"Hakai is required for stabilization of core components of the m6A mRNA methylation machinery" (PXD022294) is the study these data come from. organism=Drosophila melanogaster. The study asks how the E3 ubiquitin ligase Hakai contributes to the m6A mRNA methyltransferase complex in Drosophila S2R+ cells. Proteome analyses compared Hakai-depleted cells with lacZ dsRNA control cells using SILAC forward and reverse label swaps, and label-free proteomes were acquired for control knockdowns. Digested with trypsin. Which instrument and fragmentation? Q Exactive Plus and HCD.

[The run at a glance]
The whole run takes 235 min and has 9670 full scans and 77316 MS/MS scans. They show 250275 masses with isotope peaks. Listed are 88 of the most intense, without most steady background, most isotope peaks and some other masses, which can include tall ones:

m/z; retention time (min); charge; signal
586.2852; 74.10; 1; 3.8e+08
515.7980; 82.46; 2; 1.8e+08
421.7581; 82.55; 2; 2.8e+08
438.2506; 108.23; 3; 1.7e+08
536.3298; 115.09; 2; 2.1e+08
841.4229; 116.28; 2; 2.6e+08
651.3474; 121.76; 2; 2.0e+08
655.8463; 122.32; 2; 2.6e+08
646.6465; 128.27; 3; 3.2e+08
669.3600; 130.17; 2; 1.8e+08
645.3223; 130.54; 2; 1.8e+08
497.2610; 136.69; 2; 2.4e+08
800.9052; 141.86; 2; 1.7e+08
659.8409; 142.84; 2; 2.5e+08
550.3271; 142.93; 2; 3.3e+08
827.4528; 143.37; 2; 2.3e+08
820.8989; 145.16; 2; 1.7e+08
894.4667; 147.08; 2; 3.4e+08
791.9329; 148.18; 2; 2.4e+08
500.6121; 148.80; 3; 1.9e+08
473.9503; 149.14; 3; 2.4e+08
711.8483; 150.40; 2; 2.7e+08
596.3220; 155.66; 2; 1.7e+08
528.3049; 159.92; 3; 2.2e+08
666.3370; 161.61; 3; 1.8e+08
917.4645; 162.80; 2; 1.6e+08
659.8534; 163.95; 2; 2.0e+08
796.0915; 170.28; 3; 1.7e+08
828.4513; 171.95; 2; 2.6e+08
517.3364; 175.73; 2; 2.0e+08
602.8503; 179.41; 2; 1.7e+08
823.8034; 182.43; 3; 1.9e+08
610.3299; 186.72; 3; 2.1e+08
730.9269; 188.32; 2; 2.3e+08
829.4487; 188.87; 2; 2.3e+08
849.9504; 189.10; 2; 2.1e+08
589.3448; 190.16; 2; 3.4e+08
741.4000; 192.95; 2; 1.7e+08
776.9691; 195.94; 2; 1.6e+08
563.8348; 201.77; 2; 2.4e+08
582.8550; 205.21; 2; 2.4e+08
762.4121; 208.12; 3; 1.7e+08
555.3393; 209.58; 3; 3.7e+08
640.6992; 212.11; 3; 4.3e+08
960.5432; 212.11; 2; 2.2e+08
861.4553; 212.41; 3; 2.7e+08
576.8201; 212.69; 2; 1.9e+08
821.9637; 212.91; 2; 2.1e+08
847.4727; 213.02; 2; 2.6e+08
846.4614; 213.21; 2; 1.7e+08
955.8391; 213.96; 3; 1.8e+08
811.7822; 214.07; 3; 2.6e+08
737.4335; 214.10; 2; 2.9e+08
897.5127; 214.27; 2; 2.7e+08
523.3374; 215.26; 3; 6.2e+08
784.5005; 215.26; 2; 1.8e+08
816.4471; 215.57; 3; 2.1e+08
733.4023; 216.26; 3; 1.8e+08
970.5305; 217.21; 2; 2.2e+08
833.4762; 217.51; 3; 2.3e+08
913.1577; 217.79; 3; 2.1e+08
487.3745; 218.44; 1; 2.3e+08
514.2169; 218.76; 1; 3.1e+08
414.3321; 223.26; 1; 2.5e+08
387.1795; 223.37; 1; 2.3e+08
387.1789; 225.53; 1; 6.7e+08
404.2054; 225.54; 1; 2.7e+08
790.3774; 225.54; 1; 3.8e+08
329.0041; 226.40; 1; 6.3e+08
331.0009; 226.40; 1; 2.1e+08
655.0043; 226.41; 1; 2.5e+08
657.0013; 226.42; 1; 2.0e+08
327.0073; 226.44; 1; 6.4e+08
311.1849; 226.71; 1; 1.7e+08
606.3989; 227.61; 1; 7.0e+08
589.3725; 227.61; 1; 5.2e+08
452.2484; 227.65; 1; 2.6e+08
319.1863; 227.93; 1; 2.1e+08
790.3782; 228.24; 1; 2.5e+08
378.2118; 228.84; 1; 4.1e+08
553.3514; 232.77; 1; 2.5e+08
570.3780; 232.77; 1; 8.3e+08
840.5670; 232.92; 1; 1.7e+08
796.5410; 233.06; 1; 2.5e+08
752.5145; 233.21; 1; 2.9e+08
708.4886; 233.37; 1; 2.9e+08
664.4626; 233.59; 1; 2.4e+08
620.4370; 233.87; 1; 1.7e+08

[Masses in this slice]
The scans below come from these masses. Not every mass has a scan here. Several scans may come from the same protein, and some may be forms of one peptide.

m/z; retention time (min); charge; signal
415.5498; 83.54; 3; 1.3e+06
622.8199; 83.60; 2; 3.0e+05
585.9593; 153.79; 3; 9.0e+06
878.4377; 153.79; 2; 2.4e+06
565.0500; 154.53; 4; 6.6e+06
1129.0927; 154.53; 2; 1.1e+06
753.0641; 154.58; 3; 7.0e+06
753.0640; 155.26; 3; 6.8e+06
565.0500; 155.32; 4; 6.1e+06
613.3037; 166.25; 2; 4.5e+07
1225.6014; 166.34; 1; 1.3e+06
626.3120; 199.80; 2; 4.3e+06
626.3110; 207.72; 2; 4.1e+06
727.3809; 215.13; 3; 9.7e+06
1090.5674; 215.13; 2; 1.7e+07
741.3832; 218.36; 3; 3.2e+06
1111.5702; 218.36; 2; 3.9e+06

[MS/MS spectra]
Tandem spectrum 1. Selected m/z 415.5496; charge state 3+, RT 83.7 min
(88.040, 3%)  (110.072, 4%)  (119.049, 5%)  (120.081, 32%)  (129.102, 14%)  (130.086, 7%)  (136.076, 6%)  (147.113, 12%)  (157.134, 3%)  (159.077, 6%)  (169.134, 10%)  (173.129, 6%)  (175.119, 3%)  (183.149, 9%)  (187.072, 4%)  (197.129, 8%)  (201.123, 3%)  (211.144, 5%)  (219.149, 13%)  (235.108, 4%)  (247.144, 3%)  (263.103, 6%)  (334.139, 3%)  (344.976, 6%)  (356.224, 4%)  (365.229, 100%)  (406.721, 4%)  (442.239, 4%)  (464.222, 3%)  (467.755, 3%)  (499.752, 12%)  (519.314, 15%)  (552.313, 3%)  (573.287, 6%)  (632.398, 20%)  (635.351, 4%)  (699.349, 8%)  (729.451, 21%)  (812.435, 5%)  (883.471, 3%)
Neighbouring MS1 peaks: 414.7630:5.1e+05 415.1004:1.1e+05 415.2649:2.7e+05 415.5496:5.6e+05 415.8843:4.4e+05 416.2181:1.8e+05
Possible identities: {"VFDAIM(ox)NYKK": "99%"}
Source protein: Eukaryotic translation elongation factor 2 (eEF2, P13060)
Peak labels: y1 +K = 147.113 | y4 +NYK = 552.313 | y5 +M(ox) = 699.349 | y6 +I = 812.435 | y6++ = 406.721 | y7 +A = 883.471 | y7++ = 442.239 | y8++ +D = 499.752 | y9++ +F = 573.287 | b2 +VF = 247.144 | y1-H2O = 129.102 | y1-NH3 = 130.086 | y5-CH4SO = 635.351 | y8-CH4SO++ = 467.755 | a2 = 219.149 | internal FDA = 334.139 | imm. D = 88.040 | imm. F = 120.081 | imm. Y = 136.076

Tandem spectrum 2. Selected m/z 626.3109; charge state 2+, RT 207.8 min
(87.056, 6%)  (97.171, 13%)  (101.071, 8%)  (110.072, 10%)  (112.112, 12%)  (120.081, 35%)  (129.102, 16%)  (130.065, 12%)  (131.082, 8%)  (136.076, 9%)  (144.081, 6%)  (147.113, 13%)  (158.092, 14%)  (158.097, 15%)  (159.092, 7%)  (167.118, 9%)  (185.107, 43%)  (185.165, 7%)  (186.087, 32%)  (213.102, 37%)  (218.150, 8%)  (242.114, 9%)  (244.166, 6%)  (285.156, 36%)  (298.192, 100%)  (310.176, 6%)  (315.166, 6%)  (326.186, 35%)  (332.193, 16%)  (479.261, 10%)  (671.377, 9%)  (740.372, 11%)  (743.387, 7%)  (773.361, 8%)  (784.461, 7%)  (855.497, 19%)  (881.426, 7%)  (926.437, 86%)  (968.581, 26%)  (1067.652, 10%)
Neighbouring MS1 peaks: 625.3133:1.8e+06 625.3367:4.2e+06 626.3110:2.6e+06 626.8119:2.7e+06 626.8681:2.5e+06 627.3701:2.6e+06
Possible identities: {"(+26)-LWGENFFNAK": "80%", "something unlisted": "20%"}
Source protein: Eukaryotic translation elongation factor 2 (eEF2, P13060), if the peptide is right
Peak labels: y1 +K = 147.113 | y2 +A = 218.150 | y3 +N = 332.193 | y4 +F = 479.261 | y6 +NF = 740.372 | y8 +GE = 926.437 | b2 +(+26)-LW = 326.186 | b6 = 773.361 | y1-H2O = 129.102 | y3-NH3 = 315.166 | a1 = 112.112 | a2 = 298.192 | internal NA-CO = 158.092 | internal NA = 186.087 | imm. N = 87.056 | imm. F = 120.081 | imm. W = 159.092

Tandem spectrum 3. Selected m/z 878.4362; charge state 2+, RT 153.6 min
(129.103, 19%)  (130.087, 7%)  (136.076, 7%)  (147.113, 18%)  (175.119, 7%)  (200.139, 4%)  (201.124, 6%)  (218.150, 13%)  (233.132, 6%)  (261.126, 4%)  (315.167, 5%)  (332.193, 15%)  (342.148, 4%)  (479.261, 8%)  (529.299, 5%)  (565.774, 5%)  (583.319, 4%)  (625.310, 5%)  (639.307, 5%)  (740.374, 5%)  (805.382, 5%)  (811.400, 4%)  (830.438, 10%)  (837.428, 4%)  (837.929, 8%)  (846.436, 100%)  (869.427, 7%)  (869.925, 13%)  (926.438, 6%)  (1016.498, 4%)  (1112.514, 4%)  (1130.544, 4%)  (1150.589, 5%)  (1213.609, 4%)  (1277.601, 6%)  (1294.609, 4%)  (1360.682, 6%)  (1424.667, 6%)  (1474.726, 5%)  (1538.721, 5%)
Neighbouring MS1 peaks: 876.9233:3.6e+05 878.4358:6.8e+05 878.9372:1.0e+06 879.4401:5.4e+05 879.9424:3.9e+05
Possible identities: {"LM(ox)NRLWGENFFNAK": "99%"}
Source protein: Eukaryotic translation elongation factor 2 (eEF2, P13060)
Peak labels: y1 +K = 147.113 | y2 +A = 218.150 | y3 +N = 332.193 | y4 +F = 479.261 | y6 +NF = 740.374 | y8 +GE = 926.438 | y9 +W = 1112.514 | b2 +LM(ox) = 261.126 | b6 = 830.438 | b8 +GE = 1016.498 | b9 +N = 1130.544 | b9++ = 565.774 | b10 +F = 1277.601 | b10++ = 639.307 | b11 +F = 1424.667 | b12 +N = 1538.721 | b13++ +A = 805.382 | y1-H2O = 129.103 | y1-NH3 = 130.087 | y2-H2O = 200.139 | y2-NH3 = 201.124 | y3-NH3 = 315.167 | b10-CH4SO = 1213.609 | b11-CH4SO = 1360.682 | b12-CH4SO = 1474.726 | a2 = 233.132 | precursor-CH4SO++ = 846.436 | precursor-NH3++ = 869.925

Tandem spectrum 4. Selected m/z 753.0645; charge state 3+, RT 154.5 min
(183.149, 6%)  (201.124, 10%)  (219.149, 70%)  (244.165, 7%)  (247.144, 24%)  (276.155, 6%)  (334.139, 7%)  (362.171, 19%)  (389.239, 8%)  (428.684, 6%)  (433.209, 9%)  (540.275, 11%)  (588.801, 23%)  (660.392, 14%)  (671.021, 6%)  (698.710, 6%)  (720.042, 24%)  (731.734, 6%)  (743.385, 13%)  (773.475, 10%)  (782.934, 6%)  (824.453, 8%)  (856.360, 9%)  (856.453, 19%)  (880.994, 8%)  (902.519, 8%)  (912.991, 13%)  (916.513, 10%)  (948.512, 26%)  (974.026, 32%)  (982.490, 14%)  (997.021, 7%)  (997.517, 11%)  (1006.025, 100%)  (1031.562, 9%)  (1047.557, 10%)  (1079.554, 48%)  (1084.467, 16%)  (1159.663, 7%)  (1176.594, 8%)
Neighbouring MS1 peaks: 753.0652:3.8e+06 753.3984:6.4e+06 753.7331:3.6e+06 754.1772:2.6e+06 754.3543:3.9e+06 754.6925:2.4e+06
Relative to scan 1, the neutral mass is about 1012.54 Da heavier. Recurring here: scan 1's b2. Moved by the same mass, divided by the ion's charge: that scan's y1 to 1159.663 (y10 here), y6++ to 912.991 (y15++ here), y7++ to 948.512 (y16++ here), y8++ to 1006.025 (y17++ here), y9++ to 1079.554 (y18++ here).
Possible identities: {"VFDAIM(ox)NYKKEEIGTLLEK": "99%"}
Source protein: Eukaryotic translation elongation factor 2 (eEF2, P13060)
Peak labels: y2 +EK = 276.155 | y3 +L = 389.239 | y6 +GTL = 660.392 | y7 +I = 773.475 | y8 +E = 902.519 | y9 +E = 1031.562 | y10 +K = 1159.663 | y13++ +NYK = 782.934 | y14++ +M(ox) = 856.453 | y15++ +I = 912.991 | y16++ +A = 948.512 | y17++ +D = 1006.025 | y17+++ = 671.021 | y18++ +F = 1079.554 | y18+++ = 720.042 | b2 +VF = 247.144 | b3 +D = 362.171 | b4 +A = 433.209 | y14-CH4SO++ = 824.453 | y15-CH4SO++ = 880.994 | y16-CH4SO++ = 916.513 | y17-CH4SO++ = 974.026 | y17-H2O++ = 997.021 | y17-NH3++ = 997.517 | y18-CH4SO++ = 1047.557 | a2 = 219.149 | precursor-CH4SO+++ = 731.734 | internal FDA = 334.139

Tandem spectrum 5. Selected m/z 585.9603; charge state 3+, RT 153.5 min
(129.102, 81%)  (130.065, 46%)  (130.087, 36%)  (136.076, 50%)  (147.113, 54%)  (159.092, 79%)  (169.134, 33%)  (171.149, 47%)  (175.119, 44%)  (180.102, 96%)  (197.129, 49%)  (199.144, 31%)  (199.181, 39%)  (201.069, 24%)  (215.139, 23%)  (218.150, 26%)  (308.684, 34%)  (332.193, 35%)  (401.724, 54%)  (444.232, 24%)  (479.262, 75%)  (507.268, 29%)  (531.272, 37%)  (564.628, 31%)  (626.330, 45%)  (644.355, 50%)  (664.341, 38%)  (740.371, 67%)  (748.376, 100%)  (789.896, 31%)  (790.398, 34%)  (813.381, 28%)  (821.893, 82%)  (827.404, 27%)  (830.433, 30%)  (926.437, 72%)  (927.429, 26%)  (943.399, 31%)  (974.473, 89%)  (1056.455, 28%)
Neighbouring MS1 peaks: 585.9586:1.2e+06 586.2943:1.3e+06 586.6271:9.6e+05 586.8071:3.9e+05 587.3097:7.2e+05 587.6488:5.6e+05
Same neutral mass as scan 3, at another charge and at about the same time. Shared peaks include that scan's b6, y1, y2, y3, y4, y6 and y8.
Possible identities: {"LM(ox)NRLWGENFFNAK": "99%"}
Source protein: Eukaryotic translation elongation factor 2 (eEF2, P13060)
Peak labels: y1 +K = 147.113 | y2 +A = 218.150 | y3 +N = 332.193 | y4 +F = 479.262 | y5 +F = 626.330 | y6 +N = 740.371 | y8 +GE = 926.437 | y12++ = 748.376 | y13++ +M(ox) = 821.893 | b4 = 531.272 | b5 +L = 644.355 | b6 +W = 830.433 | b7++ +G = 444.232 | y1-H2O = 129.102 | y1-NH3 = 130.087 | y13-CH4SO++ = 789.896 | y13-NH3++ = 813.381 | b2-CH4SO = 197.129 | precursor-CH4SO+++ = 564.628 | imm. W = 159.092 | y13-CH4SO++ isotope = 790.398

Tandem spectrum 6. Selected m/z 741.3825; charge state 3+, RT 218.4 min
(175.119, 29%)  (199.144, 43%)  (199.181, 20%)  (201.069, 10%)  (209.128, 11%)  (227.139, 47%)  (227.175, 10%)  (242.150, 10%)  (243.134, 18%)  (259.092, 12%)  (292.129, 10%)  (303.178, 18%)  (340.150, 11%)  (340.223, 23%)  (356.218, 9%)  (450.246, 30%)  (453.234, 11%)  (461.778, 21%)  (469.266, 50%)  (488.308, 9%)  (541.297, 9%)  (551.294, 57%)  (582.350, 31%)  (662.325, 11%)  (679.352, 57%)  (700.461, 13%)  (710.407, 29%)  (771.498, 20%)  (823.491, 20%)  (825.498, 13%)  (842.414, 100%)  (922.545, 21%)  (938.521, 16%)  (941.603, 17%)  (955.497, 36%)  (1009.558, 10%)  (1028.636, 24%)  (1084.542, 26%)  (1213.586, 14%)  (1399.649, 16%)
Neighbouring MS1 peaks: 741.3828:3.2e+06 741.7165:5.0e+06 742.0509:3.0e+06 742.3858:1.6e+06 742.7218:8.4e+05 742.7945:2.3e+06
Possible identities: {"(ac)-ALLELQLDAEELYQTFQR": "85%", "something unlisted": "15%"}
Source protein: Eukaryotic translation elongation factor 2 (eEF2, P13060)
Peak labels: y1 +R = 175.119 | y2 +Q = 303.178 | y3 +F = 450.246 | y4 +T = 551.294 | y5 +Q = 679.352 | y6 +Y = 842.414 | y7 +L = 955.497 | y8 +E = 1084.542 | y9 +E = 1213.586 | y11 +DA = 1399.649 | b2 +(ac)-AL = 227.139 | b3 +L = 340.223 | b4 +E = 469.266 | b5 +L = 582.350 | b6 +Q = 710.407 | b7 +L = 823.491 | b8 +D = 938.521 | b9 +A = 1009.558 | y5-NH3 = 662.325 | b2-H2O = 209.128 | a2 = 199.144 | internal LL-CO = 199.181 | internal LL = 227.175 | internal LQ = 242.150 | internal LE = 243.134 | internal EE = 259.092 | internal YQ = 292.129 | internal LLE = 356.218

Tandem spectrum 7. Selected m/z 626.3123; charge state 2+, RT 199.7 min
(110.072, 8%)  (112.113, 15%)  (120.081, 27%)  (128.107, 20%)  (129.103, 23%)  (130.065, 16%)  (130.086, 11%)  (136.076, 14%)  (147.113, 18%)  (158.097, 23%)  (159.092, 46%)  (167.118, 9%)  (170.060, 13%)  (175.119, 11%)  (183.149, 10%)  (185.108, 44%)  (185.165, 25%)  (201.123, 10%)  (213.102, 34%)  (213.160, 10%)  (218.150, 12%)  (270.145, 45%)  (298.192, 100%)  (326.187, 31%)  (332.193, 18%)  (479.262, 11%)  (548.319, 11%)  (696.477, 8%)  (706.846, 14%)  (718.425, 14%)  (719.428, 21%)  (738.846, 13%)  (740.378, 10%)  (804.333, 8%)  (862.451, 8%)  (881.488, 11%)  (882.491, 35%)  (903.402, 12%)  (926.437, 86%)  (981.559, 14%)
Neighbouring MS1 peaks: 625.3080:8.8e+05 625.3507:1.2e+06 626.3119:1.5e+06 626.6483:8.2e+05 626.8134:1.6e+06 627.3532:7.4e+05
Against scan 3, the neutral mass is about 504.25 Da lighter. Shared peaks include that scan's y1, y2, y3, y4, y6 and y8. Shifted by that mass: that scan's b6 to 326.187 (b2 here).
Possible identities: {"(+26)-LWGENFFNAK": "80%", "something unlisted": "20%"}
Source protein: Eukaryotic translation elongation factor 2 (eEF2, P13060), if the peptide is right
Peak labels: y1 +K = 147.113 | y2 +A = 218.150 | y3 +N = 332.193 | y4 +F = 479.262 | y6 +NF = 740.378 | y8 +GE = 926.437 | b2 +(+26)-LW = 326.187 | y1-H2O = 129.103 | y1-NH3 = 130.086 | y2-NH3 = 201.123 | b7-NH3 = 903.402 | a1 = 112.113 | a2 = 298.192 | imm. F = 120.081 | imm. W = 159.092

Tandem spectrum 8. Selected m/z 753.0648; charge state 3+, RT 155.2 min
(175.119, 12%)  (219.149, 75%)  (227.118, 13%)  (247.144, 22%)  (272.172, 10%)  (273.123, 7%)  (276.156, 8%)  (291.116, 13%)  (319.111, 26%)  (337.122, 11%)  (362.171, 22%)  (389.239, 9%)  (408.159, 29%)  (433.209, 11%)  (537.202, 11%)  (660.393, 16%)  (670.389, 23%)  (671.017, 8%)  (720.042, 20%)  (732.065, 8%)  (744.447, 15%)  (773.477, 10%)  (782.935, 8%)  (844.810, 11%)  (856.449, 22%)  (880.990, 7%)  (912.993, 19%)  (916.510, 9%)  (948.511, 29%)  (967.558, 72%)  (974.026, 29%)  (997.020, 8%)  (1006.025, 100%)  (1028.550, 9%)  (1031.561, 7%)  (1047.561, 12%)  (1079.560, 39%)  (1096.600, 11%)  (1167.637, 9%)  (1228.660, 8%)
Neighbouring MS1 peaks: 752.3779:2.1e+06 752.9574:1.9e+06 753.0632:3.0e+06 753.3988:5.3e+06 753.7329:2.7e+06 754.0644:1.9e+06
The same precursor as scan 4. Shared peaks include scan 4's y13++, y14++, y15++, y16++, y17++, y17+++, y18++ and y18+++.
Possible identities: {"VFDAIM(ox)NYKKEEIGTLLEK": "99%"}
Source protein: Eukaryotic translation elongation factor 2 (eEF2, P13060)
Peak labels: y2 +EK = 276.156 | y3 +L = 389.239 | y6 +GTL = 660.393 | y7 +I = 773.477 | y9 +EE = 1031.561 | y13++ = 782.935 | y14++ +M(ox) = 856.449 | y15++ +I = 912.993 | y16++ +A = 948.511 | y17++ +D = 1006.025 | y17+++ = 671.017 | y18++ +F = 1079.560 | y18+++ = 720.042 | b2 +VF = 247.144 | b3 +D = 362.171 | b4 +A = 433.209 | y15-CH4SO++ = 880.990 | y16-CH4SO++ = 916.510 | y17-CH4SO++ = 974.026 | y17-H2O++ = 997.020 | y18-CH4SO++ = 1047.561 | a2 = 219.149

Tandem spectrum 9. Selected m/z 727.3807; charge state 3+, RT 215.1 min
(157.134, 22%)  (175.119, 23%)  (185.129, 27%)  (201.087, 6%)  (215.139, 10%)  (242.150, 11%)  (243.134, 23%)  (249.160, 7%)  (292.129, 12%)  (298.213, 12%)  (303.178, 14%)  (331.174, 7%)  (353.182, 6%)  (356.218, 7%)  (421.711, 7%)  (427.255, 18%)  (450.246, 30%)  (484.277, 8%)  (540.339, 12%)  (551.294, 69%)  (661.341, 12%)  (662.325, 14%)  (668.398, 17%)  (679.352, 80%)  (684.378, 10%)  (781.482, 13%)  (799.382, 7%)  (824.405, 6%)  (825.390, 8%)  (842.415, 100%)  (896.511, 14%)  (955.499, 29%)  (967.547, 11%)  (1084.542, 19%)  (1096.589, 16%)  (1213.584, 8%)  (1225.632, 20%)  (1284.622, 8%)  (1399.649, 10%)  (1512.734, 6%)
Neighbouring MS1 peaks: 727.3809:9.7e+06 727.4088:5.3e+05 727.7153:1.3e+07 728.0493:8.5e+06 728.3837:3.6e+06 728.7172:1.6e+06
Relative to scan 6, the neutral mass is about 42.01 Da lighter. Recurring here: that scan's y3, y4, y5, y6, y7, y8, y9 and y11. Shifted by that mass: scan 6's b2 to 185.129, b3 to 298.213, b4 to 427.255, b5 to 540.339, b6 to 668.398.
Possible identities: {"ALLELQLDAEELYQTFQR": "99%"}
Source protein: Eukaryotic translation elongation factor 2 (eEF2, P13060)
Peak labels: y1 +R = 175.119 | y2 +Q = 303.178 | y3 +F = 450.246 | y4 +T = 551.294 | y5 +Q = 679.352 | y6 +Y = 842.415 | y6++ = 421.711 | y7 +L = 955.499 | y8 +E = 1084.542 | y9 +E = 1213.584 | y10 +A = 1284.622 | y11 +D = 1399.649 | y12 +L = 1512.734 | b2 +AL = 185.129 | b3 +L = 298.213 | b4 +E = 427.255 | b5 +L = 540.339 | b6 +Q = 668.398 | b7 +L = 781.482 | b8 +D = 896.511 | b9 +A = 967.547 | b10 +E = 1096.589 | b11 +E = 1225.632 | y5-H2O = 661.341 | y5-NH3 = 662.325 | y5-H2O++ = 331.174 | y6-H2O = 824.405 | y6-NH3 = 825.390 | a2 = 157.134 | internal AE = 201.087 | internal LE-CO = 215.139 | internal LQ = 242.150 | internal LE = 243.134 | internal YQ = 292.129 | internal LLE = 356.218 | internal LELQ = 484.277

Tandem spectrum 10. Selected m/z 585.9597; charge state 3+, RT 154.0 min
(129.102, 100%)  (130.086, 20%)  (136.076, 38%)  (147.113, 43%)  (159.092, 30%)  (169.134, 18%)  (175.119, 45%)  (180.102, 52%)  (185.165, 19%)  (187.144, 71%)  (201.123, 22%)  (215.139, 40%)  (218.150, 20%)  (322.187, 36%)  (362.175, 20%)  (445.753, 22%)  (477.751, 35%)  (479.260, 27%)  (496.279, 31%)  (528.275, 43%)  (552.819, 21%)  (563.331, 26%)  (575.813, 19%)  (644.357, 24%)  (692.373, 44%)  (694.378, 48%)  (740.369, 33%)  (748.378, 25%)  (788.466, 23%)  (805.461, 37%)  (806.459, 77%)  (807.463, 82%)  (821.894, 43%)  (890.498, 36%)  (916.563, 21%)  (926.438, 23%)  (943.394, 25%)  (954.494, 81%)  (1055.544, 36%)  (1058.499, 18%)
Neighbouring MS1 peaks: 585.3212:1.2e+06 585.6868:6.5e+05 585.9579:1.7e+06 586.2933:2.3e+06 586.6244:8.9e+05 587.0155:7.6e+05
Same neutral mass as scan 3, in a different charge state and at about the same time. The peaks in common include scan 3's y1, y2, y4, y6 and y8.
Possible identities: {"LM(ox)NRLWGENFFNAK": "99%"}
Source protein: Eukaryotic translation elongation factor 2 (eEF2, P13060)
Peak labels: y1 +K = 147.113 | y2 +A = 218.150 | y4 +FN = 479.260 | y6 +NF = 740.369 | y8 +GE = 926.438 | y12++ = 748.378 | y13++ +M(ox) = 821.894 | b5 = 644.357 | y1-H2O = 129.102 | y1-NH3 = 130.086 | y2-NH3 = 201.123 | y6-NH3++ = 362.175 | imm. W = 159.092

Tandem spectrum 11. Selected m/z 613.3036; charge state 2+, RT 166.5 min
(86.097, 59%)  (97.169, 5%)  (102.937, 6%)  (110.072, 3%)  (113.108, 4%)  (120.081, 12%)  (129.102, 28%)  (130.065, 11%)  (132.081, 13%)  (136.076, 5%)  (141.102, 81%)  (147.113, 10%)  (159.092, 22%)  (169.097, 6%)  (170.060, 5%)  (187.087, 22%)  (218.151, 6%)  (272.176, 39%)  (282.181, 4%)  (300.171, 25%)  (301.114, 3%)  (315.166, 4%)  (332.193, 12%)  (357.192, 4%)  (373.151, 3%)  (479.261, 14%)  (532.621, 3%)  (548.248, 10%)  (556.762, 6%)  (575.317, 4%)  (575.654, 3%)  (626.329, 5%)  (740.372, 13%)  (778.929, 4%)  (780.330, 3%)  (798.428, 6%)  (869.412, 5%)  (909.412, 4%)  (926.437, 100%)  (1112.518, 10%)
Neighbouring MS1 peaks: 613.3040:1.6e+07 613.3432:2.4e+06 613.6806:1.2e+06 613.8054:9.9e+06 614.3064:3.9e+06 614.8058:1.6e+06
Compared with scan 10, this peptide measures about 530.26 Da lighter. The peaks in common include scan 10's y1, y2, y4, y6 and y8. Shifted by that mass, divided by the ion's charge: that scan's y13++ to 556.762 (y9++ here).
Possible identities: {"LWGENFFNAK": "99%"}
Source protein: Eukaryotic translation elongation factor 2 (eEF2, P13060)
Peak labels: y1 +K = 147.113 | y2 +A = 218.151 | y3 +N = 332.193 | y4 +F = 479.261 | y5 +F = 626.329 | y6 +N = 740.372 | y7 +E = 869.412 | y8 +G = 926.437 | y9 +W = 1112.518 | y9++ = 556.762 | b2 +LW = 300.171 | b3 +G = 357.192 | y1-H2O = 129.102 | y3-NH3 = 315.166 | y8-NH3 = 909.412 | y9-NH3++ = 548.248 | a2 = 272.176 | internal GEN = 301.114 | internal WGE = 373.151 | imm. L/I = 86.097 | imm. F = 120.081 | imm. W = 159.092

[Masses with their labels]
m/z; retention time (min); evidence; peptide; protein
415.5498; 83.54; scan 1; VFDAIM(ox)NYKK; eEF2
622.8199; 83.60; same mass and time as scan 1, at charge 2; VFDAIM(ox)NYKK; eEF2
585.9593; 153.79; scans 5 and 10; LM(ox)NRLWGENFFNAK; eEF2
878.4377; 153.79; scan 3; LM(ox)NRLWGENFFNAK; eEF2
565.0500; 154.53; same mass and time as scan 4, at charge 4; VFDAIM(ox)NYKKEEIGTLLEK; eEF2
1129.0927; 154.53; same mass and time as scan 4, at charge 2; VFDAIM(ox)NYKKEEIGTLLEK; eEF2
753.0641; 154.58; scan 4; VFDAIM(ox)NYKKEEIGTLLEK; eEF2
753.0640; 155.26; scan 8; VFDAIM(ox)NYKKEEIGTLLEK; eEF2
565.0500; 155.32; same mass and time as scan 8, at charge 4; VFDAIM(ox)NYKKEEIGTLLEK; eEF2
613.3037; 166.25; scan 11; LWGENFFNAK; eEF2
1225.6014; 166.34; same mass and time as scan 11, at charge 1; LWGENFFNAK; eEF2
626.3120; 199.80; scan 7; (+26)-LWGENFFNAK (uncertain); eEF2, if the peptide is right
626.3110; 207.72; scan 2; (+26)-LWGENFFNAK (uncertain); eEF2, if the peptide is right
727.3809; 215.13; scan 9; ALLELQLDAEELYQTFQR; eEF2
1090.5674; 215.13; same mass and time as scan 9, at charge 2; ALLELQLDAEELYQTFQR; eEF2
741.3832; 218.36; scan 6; (ac)-ALLELQLDAEELYQTFQR; eEF2
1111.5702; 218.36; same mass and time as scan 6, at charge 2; (ac)-ALLELQLDAEELYQTFQR; eEF2

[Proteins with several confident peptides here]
- Scans 1, 3, 4, 5, 6, 8, 9, 10 and 11: 5 peptides of Eukaryotic translation elongation factor 2 (eEF2, P13060). These scans cover residues 167-184, 246-259 and 286-304 of its 844 residues. Scans 2 and 7 may belong here too.